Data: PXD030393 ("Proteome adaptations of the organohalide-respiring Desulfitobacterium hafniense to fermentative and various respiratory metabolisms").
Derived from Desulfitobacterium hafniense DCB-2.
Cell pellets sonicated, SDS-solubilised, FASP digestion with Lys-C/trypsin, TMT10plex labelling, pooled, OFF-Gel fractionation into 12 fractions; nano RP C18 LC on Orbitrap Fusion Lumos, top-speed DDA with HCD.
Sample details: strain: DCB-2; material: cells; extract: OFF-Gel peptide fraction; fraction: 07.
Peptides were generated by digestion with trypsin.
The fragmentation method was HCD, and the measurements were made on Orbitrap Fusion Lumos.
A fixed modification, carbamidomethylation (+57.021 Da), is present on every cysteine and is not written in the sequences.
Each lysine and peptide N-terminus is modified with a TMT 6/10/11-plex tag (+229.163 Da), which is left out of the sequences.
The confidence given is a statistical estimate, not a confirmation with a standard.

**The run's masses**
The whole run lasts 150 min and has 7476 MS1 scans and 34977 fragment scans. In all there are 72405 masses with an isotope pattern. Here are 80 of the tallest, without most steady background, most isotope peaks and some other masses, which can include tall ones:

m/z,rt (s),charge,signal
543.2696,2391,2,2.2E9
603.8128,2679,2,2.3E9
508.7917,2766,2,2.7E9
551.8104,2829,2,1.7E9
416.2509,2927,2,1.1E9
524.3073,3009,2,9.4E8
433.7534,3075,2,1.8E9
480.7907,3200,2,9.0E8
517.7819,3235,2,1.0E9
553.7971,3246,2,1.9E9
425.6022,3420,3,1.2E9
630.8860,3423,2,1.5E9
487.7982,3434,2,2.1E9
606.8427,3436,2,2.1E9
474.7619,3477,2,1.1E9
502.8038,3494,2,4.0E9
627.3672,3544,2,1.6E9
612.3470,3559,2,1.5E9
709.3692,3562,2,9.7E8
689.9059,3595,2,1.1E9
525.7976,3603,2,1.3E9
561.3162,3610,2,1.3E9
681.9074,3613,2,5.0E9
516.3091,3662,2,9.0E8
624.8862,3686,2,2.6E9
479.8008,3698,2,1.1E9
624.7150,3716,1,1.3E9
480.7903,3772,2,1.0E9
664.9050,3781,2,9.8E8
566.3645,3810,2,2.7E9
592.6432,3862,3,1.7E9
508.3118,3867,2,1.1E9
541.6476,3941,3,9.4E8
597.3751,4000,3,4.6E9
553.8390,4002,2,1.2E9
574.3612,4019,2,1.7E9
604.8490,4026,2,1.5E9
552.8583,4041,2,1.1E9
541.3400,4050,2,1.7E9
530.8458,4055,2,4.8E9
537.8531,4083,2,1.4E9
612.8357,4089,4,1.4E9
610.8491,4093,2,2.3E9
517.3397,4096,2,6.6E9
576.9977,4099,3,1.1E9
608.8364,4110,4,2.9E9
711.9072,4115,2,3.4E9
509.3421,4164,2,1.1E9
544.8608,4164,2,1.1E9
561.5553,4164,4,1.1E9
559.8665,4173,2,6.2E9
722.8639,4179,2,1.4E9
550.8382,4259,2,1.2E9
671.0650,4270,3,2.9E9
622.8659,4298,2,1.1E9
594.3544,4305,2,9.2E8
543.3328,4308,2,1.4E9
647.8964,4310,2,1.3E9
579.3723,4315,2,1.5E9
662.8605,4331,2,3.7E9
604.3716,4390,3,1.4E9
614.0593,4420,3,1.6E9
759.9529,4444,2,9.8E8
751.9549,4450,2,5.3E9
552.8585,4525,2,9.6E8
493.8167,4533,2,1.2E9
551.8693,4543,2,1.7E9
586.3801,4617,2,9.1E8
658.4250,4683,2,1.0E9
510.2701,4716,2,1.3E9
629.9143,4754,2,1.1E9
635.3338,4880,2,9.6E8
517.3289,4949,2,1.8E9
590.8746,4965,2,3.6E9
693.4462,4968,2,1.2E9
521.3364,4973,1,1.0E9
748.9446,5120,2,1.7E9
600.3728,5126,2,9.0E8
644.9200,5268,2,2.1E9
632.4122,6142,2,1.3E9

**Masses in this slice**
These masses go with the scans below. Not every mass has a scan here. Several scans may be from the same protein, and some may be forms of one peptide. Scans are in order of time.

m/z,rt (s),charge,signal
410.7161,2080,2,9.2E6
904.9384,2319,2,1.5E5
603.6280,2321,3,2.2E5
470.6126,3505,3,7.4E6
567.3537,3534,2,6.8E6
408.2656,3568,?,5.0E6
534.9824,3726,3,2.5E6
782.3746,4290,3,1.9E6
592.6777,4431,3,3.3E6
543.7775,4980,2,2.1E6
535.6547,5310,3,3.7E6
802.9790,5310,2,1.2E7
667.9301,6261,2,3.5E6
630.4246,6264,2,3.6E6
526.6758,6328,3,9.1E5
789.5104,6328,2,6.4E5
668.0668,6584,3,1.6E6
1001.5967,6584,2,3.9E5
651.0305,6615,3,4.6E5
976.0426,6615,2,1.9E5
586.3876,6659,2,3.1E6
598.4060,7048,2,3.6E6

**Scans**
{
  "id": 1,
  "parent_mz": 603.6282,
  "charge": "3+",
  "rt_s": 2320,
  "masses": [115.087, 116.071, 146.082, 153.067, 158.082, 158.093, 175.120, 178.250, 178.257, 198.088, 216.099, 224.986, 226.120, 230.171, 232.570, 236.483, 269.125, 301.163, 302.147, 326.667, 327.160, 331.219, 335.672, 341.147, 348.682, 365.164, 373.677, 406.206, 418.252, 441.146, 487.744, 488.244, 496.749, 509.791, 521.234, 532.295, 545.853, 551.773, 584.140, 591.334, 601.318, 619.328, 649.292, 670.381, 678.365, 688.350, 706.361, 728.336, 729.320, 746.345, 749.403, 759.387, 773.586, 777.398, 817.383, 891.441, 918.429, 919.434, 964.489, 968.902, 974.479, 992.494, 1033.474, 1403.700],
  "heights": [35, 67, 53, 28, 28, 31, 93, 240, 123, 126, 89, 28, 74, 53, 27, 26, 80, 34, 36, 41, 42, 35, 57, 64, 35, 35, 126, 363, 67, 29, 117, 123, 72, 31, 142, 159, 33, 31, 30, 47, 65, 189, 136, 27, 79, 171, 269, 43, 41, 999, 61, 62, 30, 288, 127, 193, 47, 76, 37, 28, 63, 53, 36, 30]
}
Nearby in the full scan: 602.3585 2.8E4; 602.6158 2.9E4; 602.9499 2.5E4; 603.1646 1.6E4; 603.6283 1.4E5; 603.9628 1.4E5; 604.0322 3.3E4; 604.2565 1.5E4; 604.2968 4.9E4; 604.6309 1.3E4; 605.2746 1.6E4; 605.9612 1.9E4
Assigned peaks: 175.120 [y1], 406.206 [y4], 521.234 [y5], 649.292 [y6], 746.345 [y7], 373.677 [y7^2+], 817.383 [y8], 918.429 [y9], 331.219 [b1], 418.252 [b2], 532.295 [b3], 619.328 [b4], 706.361 [b5], 777.398 [b6], 891.441 [b7], 992.494 [b8], 158.093 [y1-17], 301.163 [y3-18], 302.147 [y3-17], 728.336 [y7-18], 729.320 [y7-17], 365.164 [y7-17^2+], 601.318 [b4-18], 688.350 [b5-18], 759.387 [b6-18], 974.479 [b8-18], 591.334 [a4], 678.365 [a5], 749.403 [a6], 964.489 [a8], 198.088 [internal NT-18], 216.099 [internal NT], 226.120 [internal PQ], 341.147 [internal PQD], 230.171 [cleaved tag]
ID: TSNSSANTAPQDSGSR
Confidence: 0.99
Source protein: DUF4349 domain-containing protein (Dhaf_2837, B8FXE2)

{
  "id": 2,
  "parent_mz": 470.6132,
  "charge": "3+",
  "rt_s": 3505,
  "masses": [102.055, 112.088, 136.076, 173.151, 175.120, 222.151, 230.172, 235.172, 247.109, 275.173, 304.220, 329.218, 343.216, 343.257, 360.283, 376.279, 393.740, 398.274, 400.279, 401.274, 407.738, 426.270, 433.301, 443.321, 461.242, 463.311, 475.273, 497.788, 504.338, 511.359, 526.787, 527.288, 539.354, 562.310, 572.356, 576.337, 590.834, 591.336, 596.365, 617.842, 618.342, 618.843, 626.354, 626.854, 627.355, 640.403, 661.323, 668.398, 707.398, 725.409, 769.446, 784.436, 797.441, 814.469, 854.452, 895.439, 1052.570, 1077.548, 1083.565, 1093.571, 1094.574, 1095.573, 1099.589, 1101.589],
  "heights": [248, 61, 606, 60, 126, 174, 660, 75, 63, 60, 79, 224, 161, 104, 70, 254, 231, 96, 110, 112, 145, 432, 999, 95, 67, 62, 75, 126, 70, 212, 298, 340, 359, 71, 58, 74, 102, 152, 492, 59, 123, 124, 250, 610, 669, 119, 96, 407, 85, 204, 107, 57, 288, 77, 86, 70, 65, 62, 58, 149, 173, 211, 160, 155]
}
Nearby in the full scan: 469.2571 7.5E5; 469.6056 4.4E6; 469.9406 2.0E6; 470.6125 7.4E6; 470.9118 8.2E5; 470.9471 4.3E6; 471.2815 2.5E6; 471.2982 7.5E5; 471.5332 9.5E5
Assigned peaks: 376.279 [y1], 433.301 [y2], 596.365 [y3], 725.409 [y4], 854.452 [y5], 222.151 [b2^2+], 343.216 [b4^2+], 814.469 [b5], 407.738 [b5^2+], 707.398 [y4-18], 426.270 [b2-17], 539.354 [b3-17], 668.398 [b4-17], 797.441 [b5-17], 102.055 [imm E], 112.088 [imm R-17], 136.076 [imm Y], 230.172 [cleaved tag]
ID: GRLEEYGK
Confidence: 0.99
Source protein: DUF4349 domain-containing protein (Dhaf_2837, B8FXE2)

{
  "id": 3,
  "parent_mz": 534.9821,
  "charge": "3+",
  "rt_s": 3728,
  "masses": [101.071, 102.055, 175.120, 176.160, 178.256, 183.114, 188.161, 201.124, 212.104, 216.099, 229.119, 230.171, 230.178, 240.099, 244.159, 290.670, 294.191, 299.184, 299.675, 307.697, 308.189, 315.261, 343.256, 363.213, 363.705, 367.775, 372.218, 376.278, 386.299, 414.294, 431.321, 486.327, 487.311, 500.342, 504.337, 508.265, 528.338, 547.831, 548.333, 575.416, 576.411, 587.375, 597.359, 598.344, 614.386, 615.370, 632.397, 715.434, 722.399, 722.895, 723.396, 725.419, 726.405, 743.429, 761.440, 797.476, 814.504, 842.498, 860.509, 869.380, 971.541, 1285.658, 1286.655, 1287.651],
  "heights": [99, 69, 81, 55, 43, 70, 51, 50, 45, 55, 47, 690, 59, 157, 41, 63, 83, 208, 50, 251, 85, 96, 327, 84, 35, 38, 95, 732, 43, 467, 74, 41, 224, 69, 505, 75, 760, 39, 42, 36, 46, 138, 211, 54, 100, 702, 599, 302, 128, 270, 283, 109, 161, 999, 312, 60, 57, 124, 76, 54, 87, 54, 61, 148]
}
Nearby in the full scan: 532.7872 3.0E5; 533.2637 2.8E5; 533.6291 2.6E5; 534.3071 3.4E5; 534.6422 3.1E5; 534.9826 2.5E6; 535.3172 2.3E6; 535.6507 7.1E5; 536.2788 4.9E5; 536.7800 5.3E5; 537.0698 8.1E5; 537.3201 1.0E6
Assigned peaks: 376.278 [y1], 504.337 [y2], 632.397 [y3], 761.440 [y4], 860.509 [y5], 343.256 [b1], 414.294 [b2], 528.338 [b3], 615.370 [b4], 743.429 [b5], 842.498 [b6], 971.541 [b7], 486.327 [y2-18], 487.311 [y2-17], 244.159 [y2-17^2+], 614.386 [y3-18], 308.189 [y3-17^2+], 372.218 [y4-18^2+], 597.359 [b4-18], 598.344 [b4-17], 725.419 [b5-18], 726.405 [b5-17], 315.261 [a1], 386.299 [a2], 500.342 [a3], 587.375 [a4], 715.434 [a5], 814.504 [a6], 201.124 [internal VE-28], 216.099 [internal SQ], 229.119 [internal VE], 101.071 [imm Q], 102.055 [imm E], 230.171 [cleaved tag]
ID: LANSQVEQQK
Confidence: 0.99
Source protein: Chromosome segregation ATPase-like protein (Dhaf_2035, B8FRF7)

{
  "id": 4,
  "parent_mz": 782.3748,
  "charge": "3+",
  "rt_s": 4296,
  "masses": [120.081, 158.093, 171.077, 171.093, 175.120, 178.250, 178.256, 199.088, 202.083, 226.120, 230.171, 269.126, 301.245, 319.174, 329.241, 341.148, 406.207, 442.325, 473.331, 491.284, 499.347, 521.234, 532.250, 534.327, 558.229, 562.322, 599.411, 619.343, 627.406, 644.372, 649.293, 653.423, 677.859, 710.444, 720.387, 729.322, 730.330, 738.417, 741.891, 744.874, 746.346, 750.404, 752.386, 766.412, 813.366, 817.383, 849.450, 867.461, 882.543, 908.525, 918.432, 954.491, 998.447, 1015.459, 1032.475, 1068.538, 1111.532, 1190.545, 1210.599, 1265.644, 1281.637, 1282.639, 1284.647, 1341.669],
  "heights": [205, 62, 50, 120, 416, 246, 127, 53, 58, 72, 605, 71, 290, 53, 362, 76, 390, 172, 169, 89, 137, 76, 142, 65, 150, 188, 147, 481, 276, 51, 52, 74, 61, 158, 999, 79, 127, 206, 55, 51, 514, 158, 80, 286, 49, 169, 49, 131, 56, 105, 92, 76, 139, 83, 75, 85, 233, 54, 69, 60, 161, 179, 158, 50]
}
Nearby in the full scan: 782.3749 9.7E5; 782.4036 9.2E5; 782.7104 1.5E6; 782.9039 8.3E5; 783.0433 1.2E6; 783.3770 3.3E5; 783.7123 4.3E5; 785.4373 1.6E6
Compared with scan 1, the neutral mass is about 536.24 Da heavier. Recurring here: that scan's y1, y4, y5, y6, y7, y8 and y9. Shifted by that mass: that scan's b1 to 867.461 (b7 here), b2 to 954.491 (b8 here), b3 to 1068.538 (b9 here).
Assigned peaks: 175.120 [y1], 319.174 [y3], 406.207 [y4], 521.234 [y5], 649.293 [y6], 746.346 [y7], 817.383 [y8], 918.432 [y9], 1032.475 [y10], 1190.545 [y12], 491.284 [b3], 562.322 [b4], 619.343 [b5], 766.412 [b6], 867.461 [b7], 954.491 [b8], 1068.538 [b9], 158.093 [y1-17], 729.322 [y7-17], 849.450 [b7-18], 534.327 [a4], 738.417 [a6], 341.148 [internal PQD], 120.081 [imm F], 230.171 [cleaved tag]
ID: GFGAGFTSNSSANTAPQDSGSR
Confidence: 0.99
Source protein: DUF4349 domain-containing protein (Dhaf_2837, B8FXE2)

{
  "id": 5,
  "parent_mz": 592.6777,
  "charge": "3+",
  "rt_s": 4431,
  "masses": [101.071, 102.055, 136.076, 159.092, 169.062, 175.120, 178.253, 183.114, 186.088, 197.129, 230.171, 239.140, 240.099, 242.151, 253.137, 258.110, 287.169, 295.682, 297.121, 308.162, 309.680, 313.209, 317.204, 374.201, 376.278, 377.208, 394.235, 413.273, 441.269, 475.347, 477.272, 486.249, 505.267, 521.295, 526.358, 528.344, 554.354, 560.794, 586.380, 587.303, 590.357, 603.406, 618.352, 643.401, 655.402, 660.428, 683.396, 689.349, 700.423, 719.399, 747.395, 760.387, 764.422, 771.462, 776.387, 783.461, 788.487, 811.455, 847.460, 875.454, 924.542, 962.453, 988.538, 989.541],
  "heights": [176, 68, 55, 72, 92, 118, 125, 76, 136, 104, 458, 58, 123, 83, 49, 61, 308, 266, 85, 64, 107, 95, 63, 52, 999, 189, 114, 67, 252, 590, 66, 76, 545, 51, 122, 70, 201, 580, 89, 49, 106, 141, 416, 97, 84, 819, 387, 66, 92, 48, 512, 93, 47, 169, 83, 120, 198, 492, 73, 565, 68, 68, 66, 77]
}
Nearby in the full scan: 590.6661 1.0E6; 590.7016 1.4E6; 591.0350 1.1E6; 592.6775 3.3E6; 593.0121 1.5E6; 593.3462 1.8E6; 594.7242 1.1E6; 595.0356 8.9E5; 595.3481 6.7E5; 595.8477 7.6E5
Assigned peaks: 376.278 [y1], 475.347 [y2], 603.406 [y3], 660.428 [y4], 788.487 [y5], 377.208 [b1], 505.267 [b2], 618.352 [b3], 747.395 [b4], 875.454 [b5], 988.538 [b6], 586.380 [y3-17], 643.401 [y4-17], 771.462 [y5-17], 441.269 [b2-64], 554.354 [b3-64], 683.396 [b4-64], 811.455 [b5-64], 924.542 [b6-64], 477.272 [a2], 590.357 [a3], 719.399 [a4], 847.460 [a5], 186.088 [internal QG], 240.099 [internal EQ-18], 242.151 [internal QI], 258.110 [internal EQ], 101.071 [imm Q], 102.055 [imm E], 230.171 [cleaved tag], 989.541 [b6 M+1]
ID: M[Oxidation]QIEQLQGQVK
Confidence: 0.99
Source protein: DUF4349 domain-containing protein (Dhaf_2837, B8FXE2)

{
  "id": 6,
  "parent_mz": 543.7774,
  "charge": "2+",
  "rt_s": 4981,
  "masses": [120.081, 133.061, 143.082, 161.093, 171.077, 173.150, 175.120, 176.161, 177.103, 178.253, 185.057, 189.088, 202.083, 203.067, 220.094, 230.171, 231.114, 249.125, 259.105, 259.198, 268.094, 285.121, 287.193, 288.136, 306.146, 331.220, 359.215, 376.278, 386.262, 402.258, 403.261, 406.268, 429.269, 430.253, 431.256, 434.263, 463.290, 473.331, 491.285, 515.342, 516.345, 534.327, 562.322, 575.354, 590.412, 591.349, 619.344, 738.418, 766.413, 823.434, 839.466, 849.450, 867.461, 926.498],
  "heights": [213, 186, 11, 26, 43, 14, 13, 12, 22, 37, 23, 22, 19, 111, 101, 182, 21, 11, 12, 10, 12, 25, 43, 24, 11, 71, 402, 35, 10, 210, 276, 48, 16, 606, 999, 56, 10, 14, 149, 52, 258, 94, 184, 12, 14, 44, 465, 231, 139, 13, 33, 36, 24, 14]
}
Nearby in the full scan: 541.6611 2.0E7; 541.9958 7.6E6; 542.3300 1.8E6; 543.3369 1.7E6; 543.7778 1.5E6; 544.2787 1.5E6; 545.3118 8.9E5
Against scan 4, the neutral mass is about 1258.56 Da lighter. Recurring here: scan 4's b3, b4, b5, b6 and b7.
Assigned peaks: 133.061 [y1], 220.094 [y2], 287.193 [b1], 434.263 [b2], 491.285 [b3], 562.322 [b4], 619.344 [b5], 766.413 [b6], 867.461 [b7], 202.083 [y2-18], 203.067 [y2-17], 849.450 [b7-18], 259.198 [a1], 406.268 [a2], 463.290 [a3], 534.327 [a4], 591.349 [a5], 738.418 [a6], 839.466 [a7], 288.136 [internal GFT-18], 306.146 [internal GFT], 120.081 [imm F], 230.171 [cleaved tag]
ID: GFGAGFTSN
Confidence: 0.99
Source protein: DUF4349 domain-containing protein (Dhaf_2837, B8FXE2)

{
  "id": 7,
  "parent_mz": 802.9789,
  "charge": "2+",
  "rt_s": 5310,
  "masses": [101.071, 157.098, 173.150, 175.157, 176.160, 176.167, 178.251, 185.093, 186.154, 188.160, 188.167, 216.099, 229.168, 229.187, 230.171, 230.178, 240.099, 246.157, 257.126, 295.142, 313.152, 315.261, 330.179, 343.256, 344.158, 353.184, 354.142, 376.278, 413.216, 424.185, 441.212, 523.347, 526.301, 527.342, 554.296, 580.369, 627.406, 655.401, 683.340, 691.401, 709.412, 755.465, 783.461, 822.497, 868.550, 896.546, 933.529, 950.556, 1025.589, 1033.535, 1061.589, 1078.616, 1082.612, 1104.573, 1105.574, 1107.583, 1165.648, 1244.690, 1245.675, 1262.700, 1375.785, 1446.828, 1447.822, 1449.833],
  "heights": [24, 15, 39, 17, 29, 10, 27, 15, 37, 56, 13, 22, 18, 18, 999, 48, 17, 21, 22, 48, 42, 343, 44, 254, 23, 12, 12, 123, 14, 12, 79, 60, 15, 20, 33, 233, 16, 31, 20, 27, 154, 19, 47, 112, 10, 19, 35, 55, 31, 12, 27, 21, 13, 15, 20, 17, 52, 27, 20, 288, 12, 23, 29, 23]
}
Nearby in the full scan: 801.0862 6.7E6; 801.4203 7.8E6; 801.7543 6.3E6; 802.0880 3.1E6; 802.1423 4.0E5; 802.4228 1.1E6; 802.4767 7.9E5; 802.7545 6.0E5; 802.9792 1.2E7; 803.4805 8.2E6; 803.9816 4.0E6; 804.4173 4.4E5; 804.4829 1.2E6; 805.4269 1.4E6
Assigned peaks: 376.278 [y1], 523.347 [y2], 580.369 [y3], 709.412 [y4], 822.497 [y5], 950.556 [y6], 1078.616 [y7], 1165.648 [y8], 1262.700 [y9], 343.256 [b1], 527.342 [b3], 655.401 [b4], 783.461 [b5], 896.546 [b6], 1025.589 [b7], 1082.612 [b8], 691.401 [y4-18], 933.529 [y6-17], 1061.589 [y7-17], 1244.690 [y9-18], 1245.675 [y9-17], 315.261 [a1], 627.406 [a4], 755.465 [a5], 868.550 [a6], 157.098 [internal PS-28], 185.093 [internal PS], 216.099 [internal SQ], 257.126 [internal QQ], 295.142 [internal PSQ-18], 313.152 [internal PSQ], 344.158 [internal SQQ], 441.212 [internal PSQQ], 554.296 [internal PSQQL], 683.340 [internal PSQQLE], 101.071 [imm Q], 230.171 [cleaved tag]
ID: IPSQQLEGFK
Confidence: 0.99
Source protein: DUF4349 domain-containing protein (Dhaf_2837, B8FXE2)

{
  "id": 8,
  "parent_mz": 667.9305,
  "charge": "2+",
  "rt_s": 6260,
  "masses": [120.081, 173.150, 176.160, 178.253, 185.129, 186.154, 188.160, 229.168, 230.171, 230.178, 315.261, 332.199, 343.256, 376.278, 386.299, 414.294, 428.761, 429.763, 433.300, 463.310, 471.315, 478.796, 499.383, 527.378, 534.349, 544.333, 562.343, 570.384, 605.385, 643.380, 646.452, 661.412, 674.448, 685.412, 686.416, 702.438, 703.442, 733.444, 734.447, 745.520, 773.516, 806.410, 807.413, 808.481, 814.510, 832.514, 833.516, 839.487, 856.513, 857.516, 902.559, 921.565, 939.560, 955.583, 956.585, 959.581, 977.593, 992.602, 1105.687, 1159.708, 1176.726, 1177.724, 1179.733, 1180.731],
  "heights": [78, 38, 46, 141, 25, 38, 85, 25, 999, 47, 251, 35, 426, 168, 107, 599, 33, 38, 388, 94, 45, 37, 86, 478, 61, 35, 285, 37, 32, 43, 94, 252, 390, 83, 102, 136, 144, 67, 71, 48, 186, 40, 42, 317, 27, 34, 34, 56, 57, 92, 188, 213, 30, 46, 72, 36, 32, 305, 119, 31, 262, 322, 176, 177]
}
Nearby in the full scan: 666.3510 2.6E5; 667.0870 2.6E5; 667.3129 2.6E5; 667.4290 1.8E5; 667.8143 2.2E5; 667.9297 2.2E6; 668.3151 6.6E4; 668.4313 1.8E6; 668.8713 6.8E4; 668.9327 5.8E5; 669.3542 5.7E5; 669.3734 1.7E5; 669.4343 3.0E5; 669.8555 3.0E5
Assigned peaks: 376.278 [y1], 433.300 [y2], 562.343 [y3], 661.412 [y4], 808.481 [y5], 921.565 [y6], 992.602 [y7], 343.256 [b1], 414.294 [b2], 527.378 [b3], 674.448 [b4], 773.516 [b5], 902.559 [b6], 959.581 [b7], 544.333 [y3-18], 315.261 [a1], 386.299 [a2], 499.383 [a3], 646.452 [a4], 745.520 [a5], 185.129 [internal AL], 332.199 [internal ALF], 120.081 [imm F], 230.171 [cleaved tag]
ID: LALFVEGK
Confidence: 0.99
Source protein: DNA polymerase III subunit delta (Dhaf_4316, B8FUQ1)

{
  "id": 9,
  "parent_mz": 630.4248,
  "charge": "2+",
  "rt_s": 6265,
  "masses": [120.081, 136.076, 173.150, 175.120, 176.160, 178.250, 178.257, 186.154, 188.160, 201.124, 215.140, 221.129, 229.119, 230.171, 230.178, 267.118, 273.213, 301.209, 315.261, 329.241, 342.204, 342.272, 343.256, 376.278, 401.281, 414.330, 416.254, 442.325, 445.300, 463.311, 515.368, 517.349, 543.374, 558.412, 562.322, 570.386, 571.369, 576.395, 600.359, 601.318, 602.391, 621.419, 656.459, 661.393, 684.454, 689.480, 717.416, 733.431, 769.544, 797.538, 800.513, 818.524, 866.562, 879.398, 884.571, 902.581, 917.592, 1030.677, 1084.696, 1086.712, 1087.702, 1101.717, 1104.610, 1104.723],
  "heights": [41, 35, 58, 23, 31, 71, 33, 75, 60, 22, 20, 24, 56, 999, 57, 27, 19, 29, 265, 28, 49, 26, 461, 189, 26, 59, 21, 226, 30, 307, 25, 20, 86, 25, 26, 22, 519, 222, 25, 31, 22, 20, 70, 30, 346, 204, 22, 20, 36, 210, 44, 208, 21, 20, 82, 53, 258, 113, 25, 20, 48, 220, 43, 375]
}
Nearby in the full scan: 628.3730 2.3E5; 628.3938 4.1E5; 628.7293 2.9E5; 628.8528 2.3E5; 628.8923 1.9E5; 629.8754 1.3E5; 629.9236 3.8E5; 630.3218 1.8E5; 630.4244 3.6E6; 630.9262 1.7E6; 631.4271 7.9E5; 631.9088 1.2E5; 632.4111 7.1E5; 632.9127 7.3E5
Assigned peaks: 376.278 [y1], 463.311 [y2], 576.395 [y3], 689.480 [y4], 818.524 [y5], 917.592 [y6], 343.256 [b1], 442.325 [b2], 571.369 [b3], 684.454 [b4], 797.538 [b5], 884.571 [b6], 445.300 [y2-18], 800.513 [y5-18], 866.562 [b6-18], 315.261 [a1], 414.330 [a2], 543.374 [a3], 656.459 [a4], 769.544 [a5], 621.419 [prec-18^2+], 201.124 [internal LS], 229.119 [internal VE], 342.204 [internal VEL], 230.171 [cleaved tag]
ID: LVELLSK
Confidence: 0.99
Source protein: Chromosome segregation ATPase-like protein (Dhaf_2035, B8FRF7)

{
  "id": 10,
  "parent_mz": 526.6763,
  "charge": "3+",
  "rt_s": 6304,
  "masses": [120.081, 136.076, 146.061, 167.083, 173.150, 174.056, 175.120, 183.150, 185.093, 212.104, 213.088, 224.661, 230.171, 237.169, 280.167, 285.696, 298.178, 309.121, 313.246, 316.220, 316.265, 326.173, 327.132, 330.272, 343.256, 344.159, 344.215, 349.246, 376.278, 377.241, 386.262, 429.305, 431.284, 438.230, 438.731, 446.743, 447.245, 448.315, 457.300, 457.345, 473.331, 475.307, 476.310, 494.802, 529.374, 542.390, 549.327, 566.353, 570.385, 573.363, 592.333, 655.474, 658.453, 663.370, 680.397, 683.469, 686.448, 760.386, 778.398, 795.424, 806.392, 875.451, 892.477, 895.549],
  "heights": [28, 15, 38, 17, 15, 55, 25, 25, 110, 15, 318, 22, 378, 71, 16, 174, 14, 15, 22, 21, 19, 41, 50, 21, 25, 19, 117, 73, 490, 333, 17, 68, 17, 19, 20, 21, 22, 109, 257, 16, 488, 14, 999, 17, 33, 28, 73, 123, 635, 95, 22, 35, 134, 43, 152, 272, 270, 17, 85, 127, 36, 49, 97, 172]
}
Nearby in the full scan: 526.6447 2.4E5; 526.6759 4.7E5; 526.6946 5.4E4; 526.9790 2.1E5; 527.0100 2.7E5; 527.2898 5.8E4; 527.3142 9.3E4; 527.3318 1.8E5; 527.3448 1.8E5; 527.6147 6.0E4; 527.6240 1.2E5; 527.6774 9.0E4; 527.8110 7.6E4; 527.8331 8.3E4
Assigned peaks: 376.278 [y1], 473.331 [y2], 237.169 [y2^2+], 285.696 [y3^2+], 344.215 [b1], 457.300 [b2], 570.385 [b3], 683.469 [b4], 895.549 [b6], 316.220 [a1], 429.305 [a2], 542.390 [a3], 655.474 [a4], 326.173 [internal IPD], 230.171 [cleaved tag]
ID: NILIPDLPPK
Confidence: 0.99
Source protein: DUF4349 domain-containing protein (Dhaf_2837, B8FXE2)

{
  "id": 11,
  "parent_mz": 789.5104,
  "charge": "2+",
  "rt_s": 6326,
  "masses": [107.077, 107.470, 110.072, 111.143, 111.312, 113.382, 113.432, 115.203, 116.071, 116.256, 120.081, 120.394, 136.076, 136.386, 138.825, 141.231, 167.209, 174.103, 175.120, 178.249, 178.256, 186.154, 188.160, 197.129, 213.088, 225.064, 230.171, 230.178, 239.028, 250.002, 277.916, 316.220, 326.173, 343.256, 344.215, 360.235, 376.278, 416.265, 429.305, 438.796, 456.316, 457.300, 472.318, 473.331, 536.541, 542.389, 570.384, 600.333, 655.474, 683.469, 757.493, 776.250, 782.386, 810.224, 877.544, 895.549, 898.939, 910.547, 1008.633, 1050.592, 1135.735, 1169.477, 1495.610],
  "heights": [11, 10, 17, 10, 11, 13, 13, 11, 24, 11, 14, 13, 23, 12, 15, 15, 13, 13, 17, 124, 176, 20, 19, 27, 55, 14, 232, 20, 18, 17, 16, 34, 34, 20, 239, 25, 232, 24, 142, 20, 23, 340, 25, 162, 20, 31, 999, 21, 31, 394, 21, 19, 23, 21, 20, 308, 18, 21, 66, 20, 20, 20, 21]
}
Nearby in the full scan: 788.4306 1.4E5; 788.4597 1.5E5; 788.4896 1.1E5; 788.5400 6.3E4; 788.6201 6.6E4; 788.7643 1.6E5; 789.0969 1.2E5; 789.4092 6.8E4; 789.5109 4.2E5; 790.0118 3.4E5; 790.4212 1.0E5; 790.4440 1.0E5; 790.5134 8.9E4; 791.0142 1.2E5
The same neutral mass as scan 10, at another charge and at about the same time. Shared peaks include that scan's b1, b2, b3, b4, b6, y1 and y2.
Assigned peaks: 376.278 [y1], 473.331 [y2], 344.215 [b1], 457.300 [b2], 570.384 [b3], 683.469 [b4], 895.549 [b6], 1008.633 [b7], 877.544 [b6-18], 316.220 [a1], 429.305 [a2], 542.389 [a3], 655.474 [a4], 213.088 [internal PD], 326.173 [internal IPD], 230.171 [cleaved tag]
ID: NILIPDLPPK
Confidence: 0.99
Source protein: DUF4349 domain-containing protein (Dhaf_2837, B8FXE2)

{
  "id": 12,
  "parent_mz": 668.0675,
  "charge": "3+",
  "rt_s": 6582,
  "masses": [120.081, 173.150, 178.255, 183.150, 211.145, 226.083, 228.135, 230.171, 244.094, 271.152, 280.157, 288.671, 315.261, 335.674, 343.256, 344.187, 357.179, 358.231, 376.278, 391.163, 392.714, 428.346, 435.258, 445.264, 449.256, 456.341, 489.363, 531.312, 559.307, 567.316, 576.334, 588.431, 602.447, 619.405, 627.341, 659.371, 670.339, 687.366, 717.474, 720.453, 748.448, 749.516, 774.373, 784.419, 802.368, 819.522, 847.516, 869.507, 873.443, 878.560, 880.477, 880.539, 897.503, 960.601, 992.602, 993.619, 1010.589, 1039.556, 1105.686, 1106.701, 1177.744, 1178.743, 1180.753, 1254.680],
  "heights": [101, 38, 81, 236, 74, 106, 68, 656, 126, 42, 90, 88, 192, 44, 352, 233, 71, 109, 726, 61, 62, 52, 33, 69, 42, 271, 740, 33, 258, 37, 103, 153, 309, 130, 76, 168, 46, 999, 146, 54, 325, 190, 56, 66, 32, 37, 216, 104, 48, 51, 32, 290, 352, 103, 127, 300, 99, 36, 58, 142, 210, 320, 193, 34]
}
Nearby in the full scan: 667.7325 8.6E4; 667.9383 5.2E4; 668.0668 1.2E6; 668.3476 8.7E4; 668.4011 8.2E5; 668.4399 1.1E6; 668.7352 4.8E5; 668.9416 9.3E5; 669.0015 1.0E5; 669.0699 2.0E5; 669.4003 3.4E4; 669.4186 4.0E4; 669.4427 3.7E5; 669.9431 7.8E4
Assigned peaks: 376.278 [y1], 489.363 [y2], 602.447 [y3], 749.516 [y4], 878.560 [y5], 992.602 [y6], 1105.686 [y7], 358.231 [b1], 445.264 [b2], 559.307 [b3], 687.366 [b4], 784.419 [b5], 897.503 [b6], 1010.589 [b7], 670.339 [b4-17], 880.477 [b6-17], 531.312 [a3], 659.371 [a4], 869.507 [a6], 183.150 [internal PI-28], 211.145 [internal PI], 226.083 [internal NE-18], 228.135 [internal IN], 244.094 [internal NE], 357.179 [internal INE], 391.163 [internal NEF], 567.316 [internal PIINE], 120.081 [imm F], 230.171 [cleaved tag]
ID: QSNQPIINEFLLK
Confidence: 0.99
Source protein: Chromosome segregation ATPase-like protein (Dhaf_2035, B8FRF7)

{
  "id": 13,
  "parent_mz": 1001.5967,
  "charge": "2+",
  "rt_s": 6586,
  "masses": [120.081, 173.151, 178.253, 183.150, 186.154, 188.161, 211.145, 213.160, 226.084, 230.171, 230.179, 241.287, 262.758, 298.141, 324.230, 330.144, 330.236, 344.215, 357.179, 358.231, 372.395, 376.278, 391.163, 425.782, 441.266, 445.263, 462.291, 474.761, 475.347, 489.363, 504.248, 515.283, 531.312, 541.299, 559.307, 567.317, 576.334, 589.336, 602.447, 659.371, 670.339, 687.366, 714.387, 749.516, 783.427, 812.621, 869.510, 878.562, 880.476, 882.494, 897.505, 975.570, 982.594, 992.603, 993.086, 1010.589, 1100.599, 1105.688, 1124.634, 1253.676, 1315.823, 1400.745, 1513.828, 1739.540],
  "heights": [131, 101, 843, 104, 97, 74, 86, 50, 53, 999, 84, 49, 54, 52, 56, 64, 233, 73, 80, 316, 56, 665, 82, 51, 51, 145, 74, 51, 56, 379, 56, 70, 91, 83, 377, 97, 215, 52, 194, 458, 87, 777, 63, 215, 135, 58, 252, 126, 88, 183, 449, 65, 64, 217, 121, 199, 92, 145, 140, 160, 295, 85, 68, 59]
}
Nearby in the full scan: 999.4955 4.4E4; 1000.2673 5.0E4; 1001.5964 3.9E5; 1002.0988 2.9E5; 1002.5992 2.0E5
Same neutral mass as scan 12, at another charge and at about the same time. Recurring here: scan 12's b7, y1, y2, y3, y4, y5, y6 and y7.
Assigned peaks: 376.278 [y1], 489.363 [y2], 602.447 [y3], 749.516 [y4], 878.562 [y5], 992.603 [y6], 1105.688 [y7], 1315.823 [y9], 358.231 [b1], 445.263 [b2], 559.307 [b3], 687.366 [b4], 897.505 [b6], 1010.589 [b7], 1124.634 [b8], 1253.676 [b9], 1400.745 [b10], 1513.828 [b11], 975.570 [y6-17], 541.299 [b3-18], 670.339 [b4-17], 880.476 [b6-17], 330.236 [a1], 531.312 [a3], 659.371 [a4], 869.510 [a6], 982.594 [a7], 993.086 [prec-17^2+], 183.150 [internal PI-28], 211.145 [internal PI], 324.230 [internal PII], 330.144 [internal SNQ], 357.179 [internal INE], 391.163 [internal NEF], 504.248 [internal INEF], 567.317 [internal PIINE], 714.387 [internal PIINEF], 120.081 [imm F], 230.171 [cleaved tag]
ID: QSNQPIINEFLLK
Confidence: 0.99
Source protein: Chromosome segregation ATPase-like protein (Dhaf_2035, B8FRF7)

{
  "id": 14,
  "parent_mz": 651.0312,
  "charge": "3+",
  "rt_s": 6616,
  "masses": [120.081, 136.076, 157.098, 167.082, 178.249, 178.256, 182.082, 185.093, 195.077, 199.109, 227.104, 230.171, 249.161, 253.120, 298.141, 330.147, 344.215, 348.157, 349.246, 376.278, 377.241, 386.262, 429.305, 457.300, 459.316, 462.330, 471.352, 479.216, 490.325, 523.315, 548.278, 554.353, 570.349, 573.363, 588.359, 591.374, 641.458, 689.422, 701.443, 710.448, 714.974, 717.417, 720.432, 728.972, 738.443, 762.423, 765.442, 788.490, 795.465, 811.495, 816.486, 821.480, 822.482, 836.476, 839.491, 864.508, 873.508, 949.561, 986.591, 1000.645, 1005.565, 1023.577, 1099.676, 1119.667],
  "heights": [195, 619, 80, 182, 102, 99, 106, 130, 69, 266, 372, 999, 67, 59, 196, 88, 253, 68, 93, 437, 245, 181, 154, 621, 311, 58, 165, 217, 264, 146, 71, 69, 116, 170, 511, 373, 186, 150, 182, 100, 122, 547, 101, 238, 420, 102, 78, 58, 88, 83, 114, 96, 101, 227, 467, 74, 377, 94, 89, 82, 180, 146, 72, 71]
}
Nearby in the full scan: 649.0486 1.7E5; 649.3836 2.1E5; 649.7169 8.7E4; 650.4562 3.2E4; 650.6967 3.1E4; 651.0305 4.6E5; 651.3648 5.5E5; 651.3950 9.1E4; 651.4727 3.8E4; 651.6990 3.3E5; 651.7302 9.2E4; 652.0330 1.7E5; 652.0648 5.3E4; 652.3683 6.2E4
Assigned peaks: 376.278 [y1], 523.315 [y2], 765.442 [y4], 377.241 [b1], 490.325 [b2], 591.374 [b3], 738.443 [b4], 839.491 [b5], 1023.577 [b7], 459.316 [y2-64], 588.359 [y3-64], 701.443 [y4-64], 864.508 [y5-64], 573.363 [b3-18], 720.432 [b4-18], 821.480 [b5-18], 1005.565 [b7-18], 349.246 [a1], 462.330 [a2], 710.448 [a4], 811.495 [a5], 330.147 [internal PSY-18], 348.157 [internal PSY], 120.081 [imm F], 136.076 [imm Y], 230.171 [cleaved tag], 822.482 [b5-18 M+1]
ID: FITFTPSYIEM[Oxidation]K
Confidence: 0.99
Source protein: Chromosome segregation ATPase-like protein (Dhaf_2035, B8FRF7)

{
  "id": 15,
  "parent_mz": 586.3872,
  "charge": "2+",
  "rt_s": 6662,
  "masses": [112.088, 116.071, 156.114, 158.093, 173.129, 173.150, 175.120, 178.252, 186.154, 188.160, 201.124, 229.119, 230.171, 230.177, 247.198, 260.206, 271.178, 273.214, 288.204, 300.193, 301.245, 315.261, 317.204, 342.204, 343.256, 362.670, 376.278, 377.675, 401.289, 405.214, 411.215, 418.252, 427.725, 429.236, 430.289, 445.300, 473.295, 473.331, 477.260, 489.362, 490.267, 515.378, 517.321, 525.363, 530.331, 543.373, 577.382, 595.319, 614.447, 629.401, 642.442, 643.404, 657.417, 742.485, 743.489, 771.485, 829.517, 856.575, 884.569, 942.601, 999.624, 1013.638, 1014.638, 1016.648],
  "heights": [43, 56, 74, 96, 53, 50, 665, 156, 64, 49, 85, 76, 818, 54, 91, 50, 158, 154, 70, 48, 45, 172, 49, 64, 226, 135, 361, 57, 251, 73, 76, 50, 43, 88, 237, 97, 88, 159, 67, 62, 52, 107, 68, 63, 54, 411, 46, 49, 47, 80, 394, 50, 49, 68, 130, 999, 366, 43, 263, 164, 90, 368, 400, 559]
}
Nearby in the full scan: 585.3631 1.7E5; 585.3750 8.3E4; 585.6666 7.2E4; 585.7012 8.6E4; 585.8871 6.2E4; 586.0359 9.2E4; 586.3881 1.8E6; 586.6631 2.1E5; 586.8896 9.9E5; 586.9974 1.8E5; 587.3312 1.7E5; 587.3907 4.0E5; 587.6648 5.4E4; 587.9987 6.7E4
Assigned peaks: 175.120 [y1], 288.204 [y2], 401.289 [y3], 530.331 [y4], 629.401 [y5], 742.485 [y6], 829.517 [y7], 343.256 [b1], 430.289 [b2], 543.373 [b3], 642.442 [b4], 771.485 [b5], 884.569 [b6], 158.093 [y1-17], 271.178 [y2-17], 525.363 [b3-18], 315.261 [a1], 515.378 [a3], 614.447 [a4], 743.489 [a5], 856.575 [a6], 577.382 [prec-18^2+], 173.129 [internal SI-28], 201.124 [internal SI], 229.119 [internal VE], 300.193 [internal SIV], 342.204 [internal IVE], 429.236 [internal SIVE], 112.088 [imm R-17], 230.171 [cleaved tag]
ID: LSIVEILR
Confidence: 0.99
Source protein: Chromosome segregation ATPase-like protein (Dhaf_2035, B8FRF7)

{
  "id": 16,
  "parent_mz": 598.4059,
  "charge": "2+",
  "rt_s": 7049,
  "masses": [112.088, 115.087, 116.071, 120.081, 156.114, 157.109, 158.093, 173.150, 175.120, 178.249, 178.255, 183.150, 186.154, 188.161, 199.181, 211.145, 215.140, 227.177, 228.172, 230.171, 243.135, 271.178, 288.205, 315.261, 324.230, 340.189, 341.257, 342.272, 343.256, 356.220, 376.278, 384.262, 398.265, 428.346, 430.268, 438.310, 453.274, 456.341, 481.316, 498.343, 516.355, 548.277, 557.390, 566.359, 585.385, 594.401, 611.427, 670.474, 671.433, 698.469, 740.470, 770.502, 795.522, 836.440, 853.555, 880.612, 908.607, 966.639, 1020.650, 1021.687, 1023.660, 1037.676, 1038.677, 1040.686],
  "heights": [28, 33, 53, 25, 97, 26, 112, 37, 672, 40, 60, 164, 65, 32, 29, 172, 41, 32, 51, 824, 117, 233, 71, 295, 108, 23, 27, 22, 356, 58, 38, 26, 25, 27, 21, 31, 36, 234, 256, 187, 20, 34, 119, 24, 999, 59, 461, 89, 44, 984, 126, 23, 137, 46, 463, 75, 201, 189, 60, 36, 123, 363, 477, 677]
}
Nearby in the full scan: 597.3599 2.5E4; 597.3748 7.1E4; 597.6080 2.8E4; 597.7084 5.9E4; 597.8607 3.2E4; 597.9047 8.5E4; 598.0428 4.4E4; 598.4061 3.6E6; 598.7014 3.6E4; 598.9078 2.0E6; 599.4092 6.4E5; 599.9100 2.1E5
Assigned peaks: 175.120 [y1], 288.205 [y2], 498.343 [y4], 611.427 [y5], 740.470 [y6], 853.555 [y7], 343.256 [b1], 456.341 [b2], 585.385 [b3], 698.469 [b4], 795.522 [b5], 908.607 [b6], 1021.687 [b7], 157.109 [y1-18], 158.093 [y1-17], 271.178 [y2-17], 384.262 [y3-17], 481.316 [y4-17], 594.401 [y5-17], 315.261 [a1], 428.346 [a2], 557.390 [a3], 670.474 [a4], 880.612 [a6], 183.150 [internal LP-28], 199.181 [internal IL-28], 211.145 [internal LP], 215.140 [internal LE-28], 227.177 [internal IL], 243.135 [internal LE], 324.230 [internal LPI], 340.189 [internal ELP], 356.220 [internal LEL], 453.274 [internal LELP], 112.088 [imm R-17], 230.171 [cleaved tag]
ID: ILELPILR
Confidence: 0.99
Source protein: Chromosome segregation ATPase-like protein (Dhaf_2035, B8FRF7)

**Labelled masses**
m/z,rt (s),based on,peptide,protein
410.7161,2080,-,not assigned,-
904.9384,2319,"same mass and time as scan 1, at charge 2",TSNSSANTAPQDSGSR,DUF4349 domain-containing protein (B8FXE2)
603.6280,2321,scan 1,TSNSSANTAPQDSGSR,DUF4349 domain-containing protein (B8FXE2)
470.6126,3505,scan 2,GRLEEYGK,DUF4349 domain-containing protein (B8FXE2)
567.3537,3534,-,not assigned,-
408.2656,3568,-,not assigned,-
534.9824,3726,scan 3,LANSQVEQQK,Chromosome segregation ATPase-like protein (B8FRF7)
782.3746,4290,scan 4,GFGAGFTSNSSANTAPQDSGSR,DUF4349 domain-containing protein (B8FXE2)
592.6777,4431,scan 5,M[Oxidation]QIEQLQGQVK,DUF4349 domain-containing protein (B8FXE2)
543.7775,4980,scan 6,GFGAGFTSN,DUF4349 domain-containing protein (B8FXE2)
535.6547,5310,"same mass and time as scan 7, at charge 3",IPSQQLEGFK,DUF4349 domain-containing protein (B8FXE2)
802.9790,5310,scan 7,IPSQQLEGFK,DUF4349 domain-containing protein (B8FXE2)
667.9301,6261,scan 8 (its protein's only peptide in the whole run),LALFVEGK,DNA polymerase III subunit delta (B8FUQ1) (rests on one peptide)
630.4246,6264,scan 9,LVELLSK,Chromosome segregation ATPase-like protein (B8FRF7)
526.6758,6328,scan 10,NILIPDLPPK,DUF4349 domain-containing protein (B8FXE2)
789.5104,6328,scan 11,NILIPDLPPK,DUF4349 domain-containing protein (B8FXE2)
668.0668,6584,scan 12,QSNQPIINEFLLK,Chromosome segregation ATPase-like protein (B8FRF7)
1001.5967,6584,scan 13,QSNQPIINEFLLK,Chromosome segregation ATPase-like protein (B8FRF7)
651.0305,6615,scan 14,FITFTPSYIEM[Oxidation]K,Chromosome segregation ATPase-like protein (B8FRF7)
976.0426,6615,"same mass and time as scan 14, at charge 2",FITFTPSYIEM[Oxidation]K,Chromosome segregation ATPase-like protein (B8FRF7)
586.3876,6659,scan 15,LSIVEILR,Chromosome segregation ATPase-like protein (B8FRF7)
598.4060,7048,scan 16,ILELPILR,Chromosome segregation ATPase-like protein (B8FRF7)

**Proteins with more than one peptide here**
- Scans 1, 2, 4, 5, 6, 7, 10 and 11: 7 peptides of DUF4349 domain-containing protein (Dhaf_2837, B8FXE2). These scans cover residues 60-69, 117-138, 266-283 and 340-350 of its 439 residues.
- Scans 3, 9, 12, 13, 14, 15 and 16: 6 peptides of Chromosome segregation ATPase-like protein (Dhaf_2035, B8FRF7). These scans cover residues 656-663, 802-811, 819-831, 1070-1081, 1167-1173 and 1325-1332 of its 1370 residues.